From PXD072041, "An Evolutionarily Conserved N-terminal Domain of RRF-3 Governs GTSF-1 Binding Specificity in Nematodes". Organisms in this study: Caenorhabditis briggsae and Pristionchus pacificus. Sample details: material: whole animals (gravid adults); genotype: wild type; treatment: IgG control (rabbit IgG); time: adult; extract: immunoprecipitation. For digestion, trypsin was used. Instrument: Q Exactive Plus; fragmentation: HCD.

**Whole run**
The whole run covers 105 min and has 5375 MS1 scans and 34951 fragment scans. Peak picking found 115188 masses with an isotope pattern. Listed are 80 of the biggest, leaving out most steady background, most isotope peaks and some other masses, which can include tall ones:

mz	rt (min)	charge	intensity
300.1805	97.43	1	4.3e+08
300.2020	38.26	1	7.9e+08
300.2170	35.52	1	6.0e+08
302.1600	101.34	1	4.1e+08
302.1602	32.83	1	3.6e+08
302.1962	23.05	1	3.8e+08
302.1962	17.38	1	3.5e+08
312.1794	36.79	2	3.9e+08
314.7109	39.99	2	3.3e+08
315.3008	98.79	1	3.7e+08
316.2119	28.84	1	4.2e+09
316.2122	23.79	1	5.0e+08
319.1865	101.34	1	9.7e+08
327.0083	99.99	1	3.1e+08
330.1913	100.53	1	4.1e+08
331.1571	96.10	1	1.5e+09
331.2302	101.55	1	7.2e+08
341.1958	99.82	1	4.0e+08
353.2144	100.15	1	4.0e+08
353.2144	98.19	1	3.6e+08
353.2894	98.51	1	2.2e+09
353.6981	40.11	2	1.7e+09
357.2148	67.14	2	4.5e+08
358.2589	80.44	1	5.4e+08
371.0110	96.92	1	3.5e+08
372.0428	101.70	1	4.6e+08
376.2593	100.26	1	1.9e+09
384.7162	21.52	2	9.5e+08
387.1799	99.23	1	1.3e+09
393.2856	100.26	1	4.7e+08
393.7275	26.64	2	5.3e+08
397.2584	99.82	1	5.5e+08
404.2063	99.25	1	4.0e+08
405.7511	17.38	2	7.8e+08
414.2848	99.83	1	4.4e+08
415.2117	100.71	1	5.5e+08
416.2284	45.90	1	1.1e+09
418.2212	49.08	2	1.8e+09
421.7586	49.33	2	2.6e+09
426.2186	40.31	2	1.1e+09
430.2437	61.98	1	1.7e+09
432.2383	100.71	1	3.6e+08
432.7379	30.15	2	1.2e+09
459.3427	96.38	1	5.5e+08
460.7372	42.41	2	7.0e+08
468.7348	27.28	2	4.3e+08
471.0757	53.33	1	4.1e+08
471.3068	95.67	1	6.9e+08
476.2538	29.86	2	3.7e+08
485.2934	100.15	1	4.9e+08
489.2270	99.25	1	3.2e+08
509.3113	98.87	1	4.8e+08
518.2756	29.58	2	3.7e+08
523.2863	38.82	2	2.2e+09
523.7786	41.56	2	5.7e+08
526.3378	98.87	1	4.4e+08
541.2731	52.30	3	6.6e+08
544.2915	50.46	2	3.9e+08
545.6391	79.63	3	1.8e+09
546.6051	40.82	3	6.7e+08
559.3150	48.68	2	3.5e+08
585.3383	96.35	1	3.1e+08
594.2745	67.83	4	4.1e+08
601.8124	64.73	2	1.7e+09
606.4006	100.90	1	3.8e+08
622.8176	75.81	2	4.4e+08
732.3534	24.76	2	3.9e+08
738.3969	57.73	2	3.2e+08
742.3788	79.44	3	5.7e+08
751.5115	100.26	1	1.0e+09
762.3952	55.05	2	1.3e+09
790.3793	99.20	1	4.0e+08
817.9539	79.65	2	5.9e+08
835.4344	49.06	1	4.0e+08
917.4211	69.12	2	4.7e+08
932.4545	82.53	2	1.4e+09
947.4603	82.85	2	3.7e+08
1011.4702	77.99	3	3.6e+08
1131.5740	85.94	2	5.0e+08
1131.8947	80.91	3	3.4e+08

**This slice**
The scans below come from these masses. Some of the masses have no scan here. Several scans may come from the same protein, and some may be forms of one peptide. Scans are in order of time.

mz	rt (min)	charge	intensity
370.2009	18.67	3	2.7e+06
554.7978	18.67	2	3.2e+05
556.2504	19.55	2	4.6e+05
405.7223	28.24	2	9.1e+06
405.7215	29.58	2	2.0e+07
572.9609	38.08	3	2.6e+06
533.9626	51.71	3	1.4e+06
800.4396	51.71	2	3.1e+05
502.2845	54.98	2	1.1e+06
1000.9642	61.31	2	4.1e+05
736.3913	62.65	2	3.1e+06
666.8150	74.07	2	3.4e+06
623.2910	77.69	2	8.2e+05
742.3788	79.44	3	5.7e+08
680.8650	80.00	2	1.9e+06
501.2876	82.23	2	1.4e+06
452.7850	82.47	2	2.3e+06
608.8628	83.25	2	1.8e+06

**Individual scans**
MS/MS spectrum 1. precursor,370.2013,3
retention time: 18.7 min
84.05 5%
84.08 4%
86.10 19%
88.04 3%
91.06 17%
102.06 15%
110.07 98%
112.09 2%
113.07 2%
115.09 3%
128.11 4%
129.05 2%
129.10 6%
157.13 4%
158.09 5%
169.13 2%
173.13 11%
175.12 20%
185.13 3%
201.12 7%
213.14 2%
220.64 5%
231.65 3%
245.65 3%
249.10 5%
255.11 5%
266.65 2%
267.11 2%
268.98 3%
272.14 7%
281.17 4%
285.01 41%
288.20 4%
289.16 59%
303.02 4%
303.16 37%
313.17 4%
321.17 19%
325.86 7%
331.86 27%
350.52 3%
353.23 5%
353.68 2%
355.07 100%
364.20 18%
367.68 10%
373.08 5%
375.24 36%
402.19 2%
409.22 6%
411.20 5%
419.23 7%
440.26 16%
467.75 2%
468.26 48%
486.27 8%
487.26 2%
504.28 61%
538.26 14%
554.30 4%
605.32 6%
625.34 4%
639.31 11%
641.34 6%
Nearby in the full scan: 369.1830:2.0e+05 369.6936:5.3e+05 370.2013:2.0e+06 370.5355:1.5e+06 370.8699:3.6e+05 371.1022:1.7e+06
Assigned peaks: [(175.12, "y1"), (288.20, "y2"), (375.24, "y3"), (504.28, "y4"), (641.34, "y5"), (321.17, "y5(2+)"), (419.23, "y7(2+)"), (331.86, "y8(3+)"), (272.14, "b2"), (468.26, "b4"), (605.32, "b5"), (303.16, "b5(2+)"), (367.68, "b6(2+)"), (411.20, "b7(2+)"), (158.09, "y1-NH3"), (486.27, "y4-H2O"), (255.11, "b2-NH3"), (402.19, "b7-H2O(2+)"), (88.04, "a1"), (440.26, "a4"), (364.20, "parent-H2O(3+)"), (173.13, "internal SL-CO"), (201.12, "internal SL"), (249.10, "internal HE-H2O"), (267.11, "internal HE"), (353.23, "internal RPV"), (84.05, "immonium E-H2O"), (86.10, "immonium L/I"), (102.06, "immonium E"), (110.07, "immonium H"), (112.09, "immonium R-NH3")]
Interpretation: DRPVHESLR
Match confidence: confident, 99%
From: Probable glutamine--tRNA ligase (WBGene00272314, A0A2A6BYL4, Pristionchus pacificus)

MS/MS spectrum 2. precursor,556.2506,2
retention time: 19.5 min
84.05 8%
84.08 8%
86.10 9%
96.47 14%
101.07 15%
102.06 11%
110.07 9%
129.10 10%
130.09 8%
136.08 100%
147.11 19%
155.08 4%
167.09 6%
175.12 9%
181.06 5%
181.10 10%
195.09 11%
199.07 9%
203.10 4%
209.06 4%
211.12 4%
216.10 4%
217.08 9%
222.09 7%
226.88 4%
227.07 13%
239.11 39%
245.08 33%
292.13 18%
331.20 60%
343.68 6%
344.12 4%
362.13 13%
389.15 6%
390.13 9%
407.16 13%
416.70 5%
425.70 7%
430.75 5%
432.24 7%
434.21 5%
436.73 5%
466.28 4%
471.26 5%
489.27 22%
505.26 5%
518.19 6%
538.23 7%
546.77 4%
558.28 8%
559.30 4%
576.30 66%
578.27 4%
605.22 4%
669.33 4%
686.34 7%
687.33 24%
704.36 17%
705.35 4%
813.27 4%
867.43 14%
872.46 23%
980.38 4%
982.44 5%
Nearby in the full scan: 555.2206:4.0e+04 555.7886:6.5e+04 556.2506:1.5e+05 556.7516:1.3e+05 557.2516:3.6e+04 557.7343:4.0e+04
Assigned peaks: [(147.11, "y1"), (331.20, "y3"), (432.24, "y4"), (489.27, "y5"), (576.30, "y6"), (704.36, "y7"), (867.43, "y8"), (434.21, "y8(2+)"), (982.44, "y9"), (245.08, "b2"), (129.10, "y1-H2O"), (130.09, "y1-NH3"), (471.26, "y5-H2O"), (558.28, "y6-H2O"), (686.34, "y7-H2O"), (687.33, "y7-NH3"), (343.68, "y7-H2O(2+)"), (425.70, "y8-NH3(2+)"), (227.07, "b2-H2O"), (390.13, "b3-H2O"), (518.19, "b4-H2O"), (605.22, "b5-H2O"), (102.06, "a1"), (217.08, "a2"), (216.10, "internal QS"), (292.13, "internal YQ"), (407.16, "internal DYQ"), (84.05, "immonium E-H2O"), (84.08, "immonium K-NH3"), (101.07, "immonium Q"), (136.08, "immonium Y")]
Interpretation: EDYQSGTPSK
Match confidence: confident, 99%
From: Probable glutamine--tRNA ligase (WBGene00272314, A0A2A6BYL4, Pristionchus pacificus)

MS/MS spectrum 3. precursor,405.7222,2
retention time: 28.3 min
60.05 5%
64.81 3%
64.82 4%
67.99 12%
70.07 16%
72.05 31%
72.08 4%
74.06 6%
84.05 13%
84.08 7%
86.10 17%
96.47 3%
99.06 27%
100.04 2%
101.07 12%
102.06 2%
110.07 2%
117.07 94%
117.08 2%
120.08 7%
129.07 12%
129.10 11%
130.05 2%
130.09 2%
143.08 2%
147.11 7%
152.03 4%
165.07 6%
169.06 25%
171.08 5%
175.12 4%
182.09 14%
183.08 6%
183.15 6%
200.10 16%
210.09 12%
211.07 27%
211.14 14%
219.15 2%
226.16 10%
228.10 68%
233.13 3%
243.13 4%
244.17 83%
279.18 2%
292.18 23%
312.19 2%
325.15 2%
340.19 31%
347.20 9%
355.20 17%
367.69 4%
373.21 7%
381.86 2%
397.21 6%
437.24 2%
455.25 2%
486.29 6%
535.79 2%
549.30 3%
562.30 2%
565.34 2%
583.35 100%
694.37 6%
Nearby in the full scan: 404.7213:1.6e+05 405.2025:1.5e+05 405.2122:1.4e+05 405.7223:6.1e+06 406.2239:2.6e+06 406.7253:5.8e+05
Assigned peaks: none made
Interpretation: unassigned

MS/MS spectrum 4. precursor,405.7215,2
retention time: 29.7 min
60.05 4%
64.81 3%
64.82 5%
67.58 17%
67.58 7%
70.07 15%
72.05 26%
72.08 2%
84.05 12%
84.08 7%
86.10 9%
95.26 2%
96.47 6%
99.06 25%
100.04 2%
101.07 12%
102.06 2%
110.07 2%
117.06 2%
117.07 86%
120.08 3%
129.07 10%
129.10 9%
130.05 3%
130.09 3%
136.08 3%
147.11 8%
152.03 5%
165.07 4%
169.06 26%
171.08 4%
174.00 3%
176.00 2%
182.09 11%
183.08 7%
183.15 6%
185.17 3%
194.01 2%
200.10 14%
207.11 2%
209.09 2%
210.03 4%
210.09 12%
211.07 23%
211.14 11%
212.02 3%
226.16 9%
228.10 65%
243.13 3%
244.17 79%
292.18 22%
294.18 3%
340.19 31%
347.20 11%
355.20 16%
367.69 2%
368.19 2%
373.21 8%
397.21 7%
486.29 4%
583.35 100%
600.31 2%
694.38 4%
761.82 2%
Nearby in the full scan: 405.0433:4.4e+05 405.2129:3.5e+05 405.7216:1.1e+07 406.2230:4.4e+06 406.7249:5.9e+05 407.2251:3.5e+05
Assigned peaks: none made
Interpretation: no reliable match

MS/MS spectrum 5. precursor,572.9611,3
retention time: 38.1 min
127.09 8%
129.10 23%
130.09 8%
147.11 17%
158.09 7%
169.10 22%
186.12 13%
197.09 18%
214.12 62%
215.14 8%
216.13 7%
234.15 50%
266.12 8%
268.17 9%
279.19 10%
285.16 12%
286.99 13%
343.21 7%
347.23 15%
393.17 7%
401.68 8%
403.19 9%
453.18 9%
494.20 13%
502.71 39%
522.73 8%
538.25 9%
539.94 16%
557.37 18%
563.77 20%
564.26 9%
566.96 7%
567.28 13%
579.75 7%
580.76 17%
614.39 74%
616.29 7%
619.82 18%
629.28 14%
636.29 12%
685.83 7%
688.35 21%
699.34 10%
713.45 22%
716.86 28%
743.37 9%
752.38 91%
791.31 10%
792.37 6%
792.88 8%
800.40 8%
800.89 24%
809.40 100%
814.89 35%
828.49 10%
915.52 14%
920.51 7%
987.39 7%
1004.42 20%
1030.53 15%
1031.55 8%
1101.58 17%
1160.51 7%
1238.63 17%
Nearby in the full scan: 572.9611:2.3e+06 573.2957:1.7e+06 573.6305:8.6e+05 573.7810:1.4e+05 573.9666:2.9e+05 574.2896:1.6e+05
Assigned peaks: [(147.11, "y1"), (234.15, "y2"), (347.23, "y3"), (557.37, "y5"), (279.19, "y5(2+)"), (614.39, "y6"), (713.45, "y7"), (828.49, "y8"), (915.52, "y9"), (1030.53, "y10"), (1101.58, "y11"), (1238.63, "y12"), (619.82, "y12(2+)"), (688.35, "y13(2+)"), (716.86, "y14(2+)"), (752.38, "y15(2+)"), (809.40, "y16(2+)"), (539.94, "y16(3+)"), (214.12, "b2"), (285.16, "b3"), (616.29, "b6"), (401.68, "b8(2+)"), (1004.42, "b10"), (502.71, "b10(2+)"), (1160.51, "b12"), (580.76, "b12(2+)"), (629.28, "b13(2+)"), (685.83, "b14(2+)"), (129.10, "y1-H2O"), (130.09, "y1-NH3"), (216.13, "y2-H2O"), (743.37, "y15-H2O(2+)"), (800.40, "y16-H2O(2+)"), (800.89, "y16-NH3(2+)"), (197.09, "b2-NH3"), (393.17, "b8-NH3(2+)"), (987.39, "b10-NH3"), (494.20, "b10-NH3(2+)"), (186.12, "a2"), (566.96, "parent-H2O(3+)"), (567.28, "parent-NH3(3+)"), (266.12, "internal AGH"), (268.17, "internal GPL"), (403.19, "internal AGHH")]
Interpretation: VNAGHHADSDVGPLISK
Match confidence: confident, 99%
From: Probable methylmalonate-semialdehyde/malonate-semialdehyde dehydrogenase [acylating], mitochondrial (WBGene00108100, A0A2A6CZ33, Pristionchus pacificus)

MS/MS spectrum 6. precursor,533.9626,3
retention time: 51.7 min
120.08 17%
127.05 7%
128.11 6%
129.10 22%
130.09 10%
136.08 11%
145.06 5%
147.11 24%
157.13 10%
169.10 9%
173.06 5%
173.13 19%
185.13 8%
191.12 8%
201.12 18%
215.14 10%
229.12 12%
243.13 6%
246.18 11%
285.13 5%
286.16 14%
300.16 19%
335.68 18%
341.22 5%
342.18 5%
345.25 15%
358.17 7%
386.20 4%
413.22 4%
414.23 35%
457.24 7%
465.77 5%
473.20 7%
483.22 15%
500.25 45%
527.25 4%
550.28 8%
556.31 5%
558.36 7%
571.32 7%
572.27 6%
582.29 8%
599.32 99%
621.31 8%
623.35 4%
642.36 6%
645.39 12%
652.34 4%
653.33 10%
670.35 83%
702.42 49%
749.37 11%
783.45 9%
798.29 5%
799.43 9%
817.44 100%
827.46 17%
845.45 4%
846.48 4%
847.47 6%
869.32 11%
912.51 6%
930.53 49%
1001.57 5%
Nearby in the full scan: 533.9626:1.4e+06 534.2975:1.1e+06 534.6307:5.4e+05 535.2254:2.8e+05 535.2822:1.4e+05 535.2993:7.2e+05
Assigned peaks: [(147.11, "y1"), (246.18, "y2"), (345.25, "y3"), (173.13, "y3(2+)"), (558.36, "y5"), (645.39, "y6"), (702.42, "y7"), (817.44, "y8"), (930.53, "y9"), (465.77, "y9(2+)"), (1001.57, "y10"), (386.20, "b4"), (500.25, "b5"), (599.32, "b6"), (300.16, "b6(2+)"), (670.35, "b7"), (335.68, "b7(2+)"), (129.10, "y1-H2O"), (130.09, "y1-NH3"), (799.43, "y8-H2O"), (912.51, "y9-H2O"), (483.22, "b5-NH3"), (582.29, "b6-NH3"), (652.34, "b7-H2O"), (653.33, "b7-NH3"), (571.32, "a6"), (642.36, "a7"), (127.05, "internal GS-H2O"), (145.06, "internal GS"), (157.13, "internal AL-CO"), (173.06, "internal DG"), (185.13, "internal AL"), (201.12, "internal LD-CO"), (229.12, "internal LD"), (342.18, "internal GANV"), (358.17, "internal GSNV")]
Interpretation: KEGANVALDGSNVVVK
Match confidence: confident, 99%
From: Probable methylmalonate-semialdehyde/malonate-semialdehyde dehydrogenase [acylating], mitochondrial (WBGene00108100, A0A2A6CZ33, Pristionchus pacificus)

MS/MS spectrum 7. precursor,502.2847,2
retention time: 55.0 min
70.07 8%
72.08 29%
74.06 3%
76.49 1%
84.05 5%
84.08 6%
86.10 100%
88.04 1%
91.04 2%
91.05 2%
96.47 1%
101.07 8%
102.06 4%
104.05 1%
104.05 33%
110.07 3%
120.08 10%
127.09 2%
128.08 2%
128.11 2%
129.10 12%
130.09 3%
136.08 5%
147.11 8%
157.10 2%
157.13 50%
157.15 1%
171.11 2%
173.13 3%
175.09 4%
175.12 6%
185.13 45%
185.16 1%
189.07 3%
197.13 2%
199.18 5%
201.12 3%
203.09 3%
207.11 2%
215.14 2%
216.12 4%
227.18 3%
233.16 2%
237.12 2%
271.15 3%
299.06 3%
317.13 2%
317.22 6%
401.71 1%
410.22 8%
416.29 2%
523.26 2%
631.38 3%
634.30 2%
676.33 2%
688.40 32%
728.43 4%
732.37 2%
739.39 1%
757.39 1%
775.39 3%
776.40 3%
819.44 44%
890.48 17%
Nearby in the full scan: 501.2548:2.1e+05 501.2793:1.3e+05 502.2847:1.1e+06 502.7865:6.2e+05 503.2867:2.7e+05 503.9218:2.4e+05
Assigned peaks: [(147.11, "y1"), (317.22, "y3"), (416.29, "y4"), (631.38, "y6"), (688.40, "y7"), (819.44, "y8"), (410.22, "y8(2+)"), (890.48, "y9"), (185.13, "b2"), (129.10, "y1-H2O"), (130.09, "y1-NH3"), (401.71, "y8-NH3(2+)"), (157.13, "a2"), (157.10, "internal VG"), (171.11, "internal GL"), (175.09, "internal AM-CO"), (189.07, "internal MG"), (203.09, "internal AM"), (317.13, "internal MGQ"), (72.08, "immonium V"), (84.05, "immonium Q-NH3"), (84.08, "immonium K-NH3"), (86.10, "immonium L/I"), (101.07, "immonium Q"), (104.05, "immonium M")]
Interpretation: LAMGQSVGLK
Match confidence: confident, 99%
From: Probable glutamine--tRNA ligase (WBGene00272314, A0A2A6BYL4, Pristionchus pacificus)

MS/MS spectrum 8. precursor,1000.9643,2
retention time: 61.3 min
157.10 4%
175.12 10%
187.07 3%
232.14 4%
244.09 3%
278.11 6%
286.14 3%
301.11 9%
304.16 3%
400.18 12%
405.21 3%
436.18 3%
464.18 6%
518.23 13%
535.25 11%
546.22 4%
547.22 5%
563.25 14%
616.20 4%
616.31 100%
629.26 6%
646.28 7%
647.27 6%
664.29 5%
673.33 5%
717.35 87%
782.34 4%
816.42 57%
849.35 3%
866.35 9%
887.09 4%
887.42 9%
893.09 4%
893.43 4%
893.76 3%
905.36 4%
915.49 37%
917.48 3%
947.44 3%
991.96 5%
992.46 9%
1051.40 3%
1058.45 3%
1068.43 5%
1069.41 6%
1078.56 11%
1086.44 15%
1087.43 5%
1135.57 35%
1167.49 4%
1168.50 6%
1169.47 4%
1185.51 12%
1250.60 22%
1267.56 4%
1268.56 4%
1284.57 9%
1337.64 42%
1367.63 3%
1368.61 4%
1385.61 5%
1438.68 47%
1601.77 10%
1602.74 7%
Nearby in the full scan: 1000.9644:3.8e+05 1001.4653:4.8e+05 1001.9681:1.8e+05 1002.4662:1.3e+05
Assigned peaks: [(175.12, "y1"), (304.16, "y2"), (405.21, "y3"), (616.31, "y5"), (717.35, "y6"), (816.42, "y7"), (915.49, "y8"), (1078.56, "y9"), (1135.57, "y10"), (1250.60, "y11"), (1337.64, "y12"), (1438.68, "y13"), (1601.77, "y14"), (157.10, "b2"), (286.14, "b3"), (400.18, "b4"), (563.25, "b5"), (664.29, "b6"), (866.35, "b8"), (1086.44, "b10"), (1185.51, "b11"), (1284.57, "b12"), (1385.61, "b13"), (546.22, "b5-NH3"), (646.28, "b6-H2O"), (647.27, "b6-NH3"), (905.36, "b9-H2O"), (1068.43, "b10-H2O"), (1069.41, "b10-NH3"), (1167.49, "b11-H2O"), (1168.50, "b11-NH3"), (1267.56, "b12-NH3"), (1367.63, "b13-H2O"), (1368.61, "b13-NH3"), (535.25, "a5"), (991.96, "parent-H2O(2+)"), (992.46, "parent-NH3(2+)"), (187.07, "internal GE"), (244.09, "internal EN"), (278.11, "internal NY"), (301.11, "internal GEN"), (464.18, "internal GENY"), (1268.56, "b12-NH3 iso1")]
Interpretation: VGENYTSDGYVVTPNTER
Match confidence: confident, 99%
From: Probable glutamine--tRNA ligase (WBGene00272314, A0A2A6BYL4, Pristionchus pacificus)

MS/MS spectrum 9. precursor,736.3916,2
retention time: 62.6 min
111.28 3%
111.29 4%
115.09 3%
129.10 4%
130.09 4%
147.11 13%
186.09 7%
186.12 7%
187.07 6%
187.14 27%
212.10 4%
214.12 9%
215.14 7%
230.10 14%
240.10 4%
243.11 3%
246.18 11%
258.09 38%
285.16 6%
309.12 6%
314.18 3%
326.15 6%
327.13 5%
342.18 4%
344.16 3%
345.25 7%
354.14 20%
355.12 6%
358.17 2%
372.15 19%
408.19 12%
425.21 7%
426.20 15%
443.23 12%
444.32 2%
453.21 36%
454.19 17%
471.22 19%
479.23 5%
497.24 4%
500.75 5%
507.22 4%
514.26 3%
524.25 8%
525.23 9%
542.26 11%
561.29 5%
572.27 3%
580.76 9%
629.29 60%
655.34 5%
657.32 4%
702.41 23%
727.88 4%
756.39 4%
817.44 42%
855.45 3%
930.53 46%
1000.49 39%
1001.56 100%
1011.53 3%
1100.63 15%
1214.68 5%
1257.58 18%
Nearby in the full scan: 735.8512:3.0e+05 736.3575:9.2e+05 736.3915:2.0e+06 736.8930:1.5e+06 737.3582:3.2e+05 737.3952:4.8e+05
Against scan 6, the neutral mass is about 128.10 Da lighter. Shared peaks include scan 6's y1, y2, y3, y7, y8, y9 and y10. Moved by the same mass: that scan's b5 to 372.15 (b4 here), b6 to 471.22 (b5 here), b7 to 542.26 (b6 here).
Assigned peaks: [(147.11, "y1"), (246.18, "y2"), (345.25, "y3"), (444.32, "y4"), (702.41, "y7"), (817.44, "y8"), (930.53, "y9"), (1001.56, "y10"), (1100.63, "y11"), (1214.68, "y12"), (187.07, "b2"), (372.15, "b4"), (471.22, "b5"), (542.26, "b6"), (655.34, "b7"), (129.10, "y1-H2O"), (130.09, "y1-NH3"), (240.10, "b3-H2O"), (354.14, "b4-H2O"), (355.12, "b4-NH3"), (453.21, "b5-H2O"), (454.19, "b5-NH3"), (524.25, "b6-H2O"), (525.23, "b6-NH3"), (344.16, "a4"), (443.23, "a5"), (514.26, "a6"), (727.88, "parent-NH3(2+)"), (186.09, "internal AN"), (186.12, "internal NV-CO"), (214.12, "internal NV"), (243.11, "internal GAN"), (285.16, "internal ANV"), (342.18, "internal GANV"), (358.17, "internal GSNV")]
Interpretation: EGANVALDGSNVVVK
Match confidence: confident, 99%
From: Probable methylmalonate-semialdehyde/malonate-semialdehyde dehydrogenase [acylating], mitochondrial (WBGene00108100, A0A2A6CZ33, Pristionchus pacificus)

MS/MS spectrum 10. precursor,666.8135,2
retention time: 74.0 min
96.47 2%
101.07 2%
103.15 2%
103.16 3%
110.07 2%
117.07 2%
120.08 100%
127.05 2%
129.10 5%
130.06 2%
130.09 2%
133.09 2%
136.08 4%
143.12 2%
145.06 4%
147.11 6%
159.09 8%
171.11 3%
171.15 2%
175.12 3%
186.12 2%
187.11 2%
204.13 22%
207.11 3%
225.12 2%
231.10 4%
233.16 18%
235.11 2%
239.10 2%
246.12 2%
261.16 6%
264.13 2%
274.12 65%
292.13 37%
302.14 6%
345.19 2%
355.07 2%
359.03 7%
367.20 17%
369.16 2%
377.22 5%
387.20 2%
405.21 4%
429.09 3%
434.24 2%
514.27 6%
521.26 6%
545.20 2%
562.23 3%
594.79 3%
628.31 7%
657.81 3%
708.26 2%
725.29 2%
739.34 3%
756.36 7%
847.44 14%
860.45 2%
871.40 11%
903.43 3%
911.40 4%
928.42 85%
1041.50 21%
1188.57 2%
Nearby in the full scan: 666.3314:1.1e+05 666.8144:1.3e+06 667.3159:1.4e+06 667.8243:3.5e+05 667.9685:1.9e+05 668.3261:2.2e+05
Assigned peaks: [(147.11, "y1"), (204.13, "y2"), (367.20, "y3"), (514.27, "y4"), (628.31, "y5"), (756.36, "y6"), (871.40, "y7"), (928.42, "y8"), (1041.50, "y9"), (521.26, "y9(2+)"), (1188.57, "y10"), (594.79, "y10(2+)"), (145.06, "b2"), (292.13, "b3"), (405.21, "b4"), (129.10, "y1-H2O"), (130.09, "y1-NH3"), (186.12, "y2-H2O"), (187.11, "y2-NH3"), (739.34, "y6-NH3"), (127.05, "b2-H2O"), (274.12, "b3-H2O"), (387.20, "b4-H2O"), (117.07, "a2"), (264.13, "a3"), (377.22, "a4"), (657.81, "parent-H2O(2+)"), (143.12, "internal LG-CO"), (171.11, "internal LG"), (207.11, "internal SF-CO"), (233.16, "internal FL-CO"), (235.11, "internal SF"), (261.16, "internal FL"), (101.07, "immonium Q"), (120.08, "immonium F"), (136.08, "immonium Y")]
Interpretation: GSFLGDQNFYGK
Match confidence: confident, 99%
From: Probable methylmalonate-semialdehyde/malonate-semialdehyde dehydrogenase [acylating], mitochondrial (WBGene00108100, A0A2A6CZ33, Pristionchus pacificus)

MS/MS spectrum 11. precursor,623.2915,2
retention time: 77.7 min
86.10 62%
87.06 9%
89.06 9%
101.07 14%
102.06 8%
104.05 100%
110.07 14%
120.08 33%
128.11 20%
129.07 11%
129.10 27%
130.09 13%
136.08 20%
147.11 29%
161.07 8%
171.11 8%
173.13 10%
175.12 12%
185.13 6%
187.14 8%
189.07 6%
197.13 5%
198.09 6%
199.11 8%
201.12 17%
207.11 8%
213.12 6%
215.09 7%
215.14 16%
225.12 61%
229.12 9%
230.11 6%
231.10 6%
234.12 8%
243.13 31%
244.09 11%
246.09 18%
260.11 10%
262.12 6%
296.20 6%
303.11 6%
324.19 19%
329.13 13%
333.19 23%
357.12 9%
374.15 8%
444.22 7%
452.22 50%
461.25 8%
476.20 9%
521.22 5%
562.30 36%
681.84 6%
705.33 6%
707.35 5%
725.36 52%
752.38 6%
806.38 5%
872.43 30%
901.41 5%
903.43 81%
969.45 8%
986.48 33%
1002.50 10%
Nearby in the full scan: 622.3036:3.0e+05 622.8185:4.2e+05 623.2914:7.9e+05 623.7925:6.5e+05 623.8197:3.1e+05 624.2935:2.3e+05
Assigned peaks: [(147.11, "y1"), (333.19, "y2"), (461.25, "y3"), (562.30, "y4"), (725.36, "y5"), (872.43, "y6"), (986.48, "y7"), (129.07, "b2"), (260.11, "b3"), (374.15, "b4"), (521.22, "b5"), (129.10, "y1-H2O"), (130.09, "y1-NH3"), (444.22, "y3-NH3"), (707.35, "y5-H2O"), (969.45, "y7-NH3"), (357.12, "b4-NH3"), (101.07, "a2"), (161.07, "internal GM-CO"), (189.07, "internal GM"), (230.11, "internal TQ"), (234.12, "internal NF-CO"), (246.09, "internal MN"), (262.12, "internal NF"), (303.11, "internal GMN"), (87.06, "immonium N"), (104.05, "immonium M"), (120.08, "immonium F"), (136.08, "immonium Y")]
Interpretation: AGMNFYTQWK
Match confidence: confident, 99%
From: Probable methylmalonate-semialdehyde/malonate-semialdehyde dehydrogenase [acylating], mitochondrial (WBGene00108100, A0A2A6CZ33, Pristionchus pacificus)

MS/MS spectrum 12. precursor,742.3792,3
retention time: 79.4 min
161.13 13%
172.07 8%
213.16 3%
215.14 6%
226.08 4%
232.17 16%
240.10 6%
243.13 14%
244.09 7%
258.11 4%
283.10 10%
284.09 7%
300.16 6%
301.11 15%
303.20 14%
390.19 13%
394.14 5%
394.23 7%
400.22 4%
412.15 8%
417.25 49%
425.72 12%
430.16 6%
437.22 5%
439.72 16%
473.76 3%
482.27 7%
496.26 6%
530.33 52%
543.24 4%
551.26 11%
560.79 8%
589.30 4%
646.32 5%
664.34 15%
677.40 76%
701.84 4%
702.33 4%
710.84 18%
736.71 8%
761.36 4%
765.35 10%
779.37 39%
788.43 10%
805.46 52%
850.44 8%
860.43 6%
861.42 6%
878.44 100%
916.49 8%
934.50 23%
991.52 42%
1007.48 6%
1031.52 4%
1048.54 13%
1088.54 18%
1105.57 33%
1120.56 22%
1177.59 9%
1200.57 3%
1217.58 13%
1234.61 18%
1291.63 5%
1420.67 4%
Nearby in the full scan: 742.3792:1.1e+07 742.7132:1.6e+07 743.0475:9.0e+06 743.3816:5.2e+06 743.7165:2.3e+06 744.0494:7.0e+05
Assigned peaks: none made
Interpretation: no peptide assigned

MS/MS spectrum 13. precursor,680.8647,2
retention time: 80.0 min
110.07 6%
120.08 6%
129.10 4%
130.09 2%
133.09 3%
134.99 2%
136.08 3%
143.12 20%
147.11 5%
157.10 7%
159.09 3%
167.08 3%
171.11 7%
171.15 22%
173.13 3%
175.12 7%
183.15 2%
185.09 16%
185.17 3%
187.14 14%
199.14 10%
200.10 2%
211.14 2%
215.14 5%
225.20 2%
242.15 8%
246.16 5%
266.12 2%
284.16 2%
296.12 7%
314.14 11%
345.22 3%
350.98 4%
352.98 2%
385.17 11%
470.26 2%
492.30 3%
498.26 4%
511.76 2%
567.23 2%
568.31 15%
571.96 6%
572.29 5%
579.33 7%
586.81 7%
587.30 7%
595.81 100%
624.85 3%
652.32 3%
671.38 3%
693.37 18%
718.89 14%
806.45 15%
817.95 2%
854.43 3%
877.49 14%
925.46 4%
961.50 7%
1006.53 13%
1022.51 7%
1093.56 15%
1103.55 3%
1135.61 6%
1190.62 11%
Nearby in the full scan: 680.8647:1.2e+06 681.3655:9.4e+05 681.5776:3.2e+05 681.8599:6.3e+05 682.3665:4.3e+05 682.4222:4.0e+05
Assigned peaks: [(175.12, "y1"), (246.16, "y2"), (345.22, "y3"), (492.30, "y4"), (579.33, "y5"), (693.37, "y6"), (806.45, "y7"), (877.49, "y8"), (1006.53, "y9"), (1093.56, "y10"), (1190.62, "y11"), (595.81, "y11(2+)"), (171.11, "b2"), (586.81, "y11-H2O(2+)"), (587.30, "y11-NH3(2+)"), (143.12, "a2"), (157.10, "internal PS-CO"), (167.08, "internal PS-H2O"), (183.15, "internal IP-CO"), (185.09, "internal PS"), (211.14, "internal IP"), (296.12, "internal PSE-H2O"), (314.14, "internal PSE"), (385.17, "internal PSEA"), (498.26, "internal PSEAL"), (120.08, "immonium F")]
Interpretation: GIPSEALNSFVAR
Match confidence: confident, 99%
From: Probable glutamine--tRNA ligase (WBGene00272314, A0A2A6BYL4, Pristionchus pacificus)

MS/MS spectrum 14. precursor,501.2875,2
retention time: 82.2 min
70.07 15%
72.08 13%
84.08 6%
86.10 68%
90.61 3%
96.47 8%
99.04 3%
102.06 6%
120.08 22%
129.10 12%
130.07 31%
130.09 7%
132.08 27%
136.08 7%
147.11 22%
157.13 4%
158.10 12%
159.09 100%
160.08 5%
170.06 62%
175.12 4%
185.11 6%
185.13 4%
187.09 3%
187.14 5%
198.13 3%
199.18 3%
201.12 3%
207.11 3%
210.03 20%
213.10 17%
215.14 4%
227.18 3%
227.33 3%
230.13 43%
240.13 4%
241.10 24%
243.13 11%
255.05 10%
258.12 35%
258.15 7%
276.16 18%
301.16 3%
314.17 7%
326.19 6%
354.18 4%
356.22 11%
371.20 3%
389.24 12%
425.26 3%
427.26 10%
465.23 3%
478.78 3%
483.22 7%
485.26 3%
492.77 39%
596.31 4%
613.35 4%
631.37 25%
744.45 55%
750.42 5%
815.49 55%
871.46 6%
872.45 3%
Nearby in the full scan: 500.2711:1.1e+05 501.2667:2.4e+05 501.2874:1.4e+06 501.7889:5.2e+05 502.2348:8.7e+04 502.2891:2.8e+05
Assigned peaks: [(147.11, "y1"), (276.16, "y2"), (389.24, "y3"), (631.37, "y5"), (744.45, "y6"), (815.49, "y7"), (258.12, "b2"), (371.20, "b3"), (129.10, "y1-H2O"), (130.09, "y1-NH3"), (258.15, "y2-H2O"), (613.35, "y5-H2O"), (230.13, "a2"), (492.77, "parent-NH3(2+)"), (157.13, "internal AI-CO"), (185.13, "internal AI"), (199.18, "internal LI-CO"), (215.14, "internal IE-CO"), (227.18, "internal LI"), (243.13, "internal IE"), (314.17, "internal AIE"), (356.22, "internal IEL"), (427.26, "internal AIEL"), (485.26, "internal ELIE"), (84.08, "immonium K-NH3"), (86.10, "immonium L/I"), (102.06, "immonium E"), (159.09, "immonium W")]
Interpretation: WAIELIEK
Match confidence: confident, 99%
From: Probable glutamine--tRNA ligase (WBGene00272314, A0A2A6BYL4, Pristionchus pacificus)

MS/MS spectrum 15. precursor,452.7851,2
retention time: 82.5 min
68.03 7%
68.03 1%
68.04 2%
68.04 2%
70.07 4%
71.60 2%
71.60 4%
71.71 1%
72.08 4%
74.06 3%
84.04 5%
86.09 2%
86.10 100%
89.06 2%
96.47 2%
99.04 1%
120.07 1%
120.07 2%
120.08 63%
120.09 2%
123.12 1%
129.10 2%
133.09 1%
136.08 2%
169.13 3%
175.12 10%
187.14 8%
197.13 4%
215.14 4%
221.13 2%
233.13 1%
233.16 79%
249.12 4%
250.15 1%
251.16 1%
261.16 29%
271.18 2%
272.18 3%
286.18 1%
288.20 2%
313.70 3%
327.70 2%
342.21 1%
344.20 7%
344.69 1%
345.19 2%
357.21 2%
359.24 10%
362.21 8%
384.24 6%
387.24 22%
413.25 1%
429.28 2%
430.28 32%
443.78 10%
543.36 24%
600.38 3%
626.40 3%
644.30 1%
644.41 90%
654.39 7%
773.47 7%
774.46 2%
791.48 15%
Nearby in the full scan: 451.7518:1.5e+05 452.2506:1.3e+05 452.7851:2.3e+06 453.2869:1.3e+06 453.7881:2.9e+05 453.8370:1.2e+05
Assigned peaks: [(175.12, "y1"), (288.20, "y2"), (359.24, "y3"), (430.28, "y4"), (543.36, "y5"), (272.18, "y5(2+)"), (644.41, "y6"), (791.48, "y7"), (261.16, "b2"), (362.21, "b3"), (271.18, "y2-NH3"), (342.21, "y3-NH3"), (413.25, "y4-NH3"), (626.40, "y6-H2O"), (313.70, "y6-H2O(2+)"), (773.47, "y7-H2O"), (387.24, "y7-H2O(2+)"), (344.20, "b3-H2O"), (233.16, "a2"), (443.78, "parent-H2O(2+)"), (187.14, "internal TL-CO"), (197.13, "internal TL-H2O"), (215.14, "internal TL"), (221.13, "internal FT-CO"), (249.12, "internal FT"), (286.18, "internal TLA"), (357.21, "internal TLAA"), (74.06, "immonium T"), (86.10, "immonium L/I"), (120.08, "immonium F")]
Interpretation: LFTLAALR
Match confidence: confident, 99%
From: Probable glutamine--tRNA ligase (WBGene00272314, A0A2A6BYL4, Pristionchus pacificus)

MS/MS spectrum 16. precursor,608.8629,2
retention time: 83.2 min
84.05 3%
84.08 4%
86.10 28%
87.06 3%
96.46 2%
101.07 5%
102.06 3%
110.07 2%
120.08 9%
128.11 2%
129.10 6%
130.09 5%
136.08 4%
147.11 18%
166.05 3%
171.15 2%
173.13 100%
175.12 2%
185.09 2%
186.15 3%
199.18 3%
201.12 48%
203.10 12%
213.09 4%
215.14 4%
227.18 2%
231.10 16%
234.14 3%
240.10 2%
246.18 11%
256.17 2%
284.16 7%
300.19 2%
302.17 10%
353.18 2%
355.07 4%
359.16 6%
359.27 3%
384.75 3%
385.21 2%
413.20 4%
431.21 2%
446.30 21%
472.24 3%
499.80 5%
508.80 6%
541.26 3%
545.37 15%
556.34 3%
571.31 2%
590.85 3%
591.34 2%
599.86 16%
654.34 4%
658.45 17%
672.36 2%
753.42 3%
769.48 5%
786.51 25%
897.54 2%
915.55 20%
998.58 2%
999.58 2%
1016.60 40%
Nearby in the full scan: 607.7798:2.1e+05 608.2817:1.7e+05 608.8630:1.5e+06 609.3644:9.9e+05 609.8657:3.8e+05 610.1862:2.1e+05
Assigned peaks: [(147.11, "y1"), (246.18, "y2"), (359.27, "y3"), (446.30, "y4"), (545.37, "y5"), (658.45, "y6"), (786.51, "y7"), (915.55, "y8"), (1016.60, "y9"), (508.80, "y9(2+)"), (201.12, "b2"), (302.17, "b3"), (431.21, "b4"), (672.36, "b6"), (129.10, "y1-H2O"), (130.09, "y1-NH3"), (769.48, "y7-NH3"), (384.75, "y7-H2O(2+)"), (897.54, "y8-H2O"), (998.58, "y9-H2O"), (999.58, "y9-NH3"), (499.80, "y9-H2O(2+)"), (556.34, "y10-H2O(2+)"), (284.16, "b3-H2O"), (413.20, "b4-H2O"), (541.26, "b5-H2O"), (654.34, "b6-H2O"), (753.42, "b7-H2O"), (173.13, "a2"), (599.86, "parent-H2O(2+)"), (203.10, "internal TE-CO"), (213.09, "internal TE-H2O"), (215.14, "internal LT"), (231.10, "internal TE"), (300.19, "internal LVS"), (359.16, "internal TEQ"), (472.24, "internal LTEQ"), (84.05, "immonium E-H2O"), (84.08, "immonium K-NH3"), (86.10, "immonium L/I"), (101.07, "immonium Q"), (102.06, "immonium E")]
Interpretation: SLTEQLVSIVK
Match confidence: confident, 99%
From: Probable glutamine--tRNA ligase (WBGene00272314, A0A2A6BYL4, Pristionchus pacificus)

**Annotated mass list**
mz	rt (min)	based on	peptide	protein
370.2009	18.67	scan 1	DRPVHESLR	Probable glutamine--tRNA ligase (A0A2A6BYL4)
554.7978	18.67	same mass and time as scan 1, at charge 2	DRPVHESLR	Probable glutamine--tRNA ligase (A0A2A6BYL4)
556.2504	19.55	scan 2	EDYQSGTPSK	Probable glutamine--tRNA ligase (A0A2A6BYL4)
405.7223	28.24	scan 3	no label	-
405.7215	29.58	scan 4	no label	-
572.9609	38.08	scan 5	VNAGHHADSDVGPLISK	Probable methylmalonate-semialdehyde/malonate-semialdehyde dehydrogenase [acylating], mitochondrial (A0A2A6CZ33)
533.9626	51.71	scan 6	KEGANVALDGSNVVVK	Probable methylmalonate-semialdehyde/malonate-semialdehyde dehydrogenase [acylating], mitochondrial (A0A2A6CZ33)
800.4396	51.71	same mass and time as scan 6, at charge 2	KEGANVALDGSNVVVK	Probable methylmalonate-semialdehyde/malonate-semialdehyde dehydrogenase [acylating], mitochondrial (A0A2A6CZ33)
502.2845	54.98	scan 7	LAMGQSVGLK	Probable glutamine--tRNA ligase (A0A2A6BYL4)
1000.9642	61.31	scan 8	VGENYTSDGYVVTPNTER	Probable glutamine--tRNA ligase (A0A2A6BYL4)
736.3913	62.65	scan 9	EGANVALDGSNVVVK	Probable methylmalonate-semialdehyde/malonate-semialdehyde dehydrogenase [acylating], mitochondrial (A0A2A6CZ33)
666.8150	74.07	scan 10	GSFLGDQNFYGK	Probable methylmalonate-semialdehyde/malonate-semialdehyde dehydrogenase [acylating], mitochondrial (A0A2A6CZ33)
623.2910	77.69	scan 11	AGMNFYTQWK	Probable methylmalonate-semialdehyde/malonate-semialdehyde dehydrogenase [acylating], mitochondrial (A0A2A6CZ33)
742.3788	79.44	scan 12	no label	-
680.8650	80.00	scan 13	GIPSEALNSFVAR	Probable glutamine--tRNA ligase (A0A2A6BYL4)
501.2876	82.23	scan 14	WAIELIEK	Probable glutamine--tRNA ligase (A0A2A6BYL4)
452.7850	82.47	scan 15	LFTLAALR	Probable glutamine--tRNA ligase (A0A2A6BYL4)
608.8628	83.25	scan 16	SLTEQLVSIVK	Probable glutamine--tRNA ligase (A0A2A6BYL4)

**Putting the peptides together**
- Scans 1, 2, 7, 8, 13, 14, 15 and 16: 8 peptides of Probable glutamine--tRNA ligase (WBGene00272314, A0A2A6BYL4, Pristionchus pacificus). These scans cover residues 71-81, 278-295, 389-396, 421-429, 560-567, 570-582, 662-671 and 676-685 of its 821 residues.
- Scans 5, 6, 9, 10 and 11: 5 peptides of Probable methylmalonate-semialdehyde/malonate-semialdehyde dehydrogenase [acylating], mitochondrial (WBGene00108100, A0A2A6CZ33, Pristionchus pacificus). These scans cover residues 331-347, 362-377 and 475-496 of its 521 residues.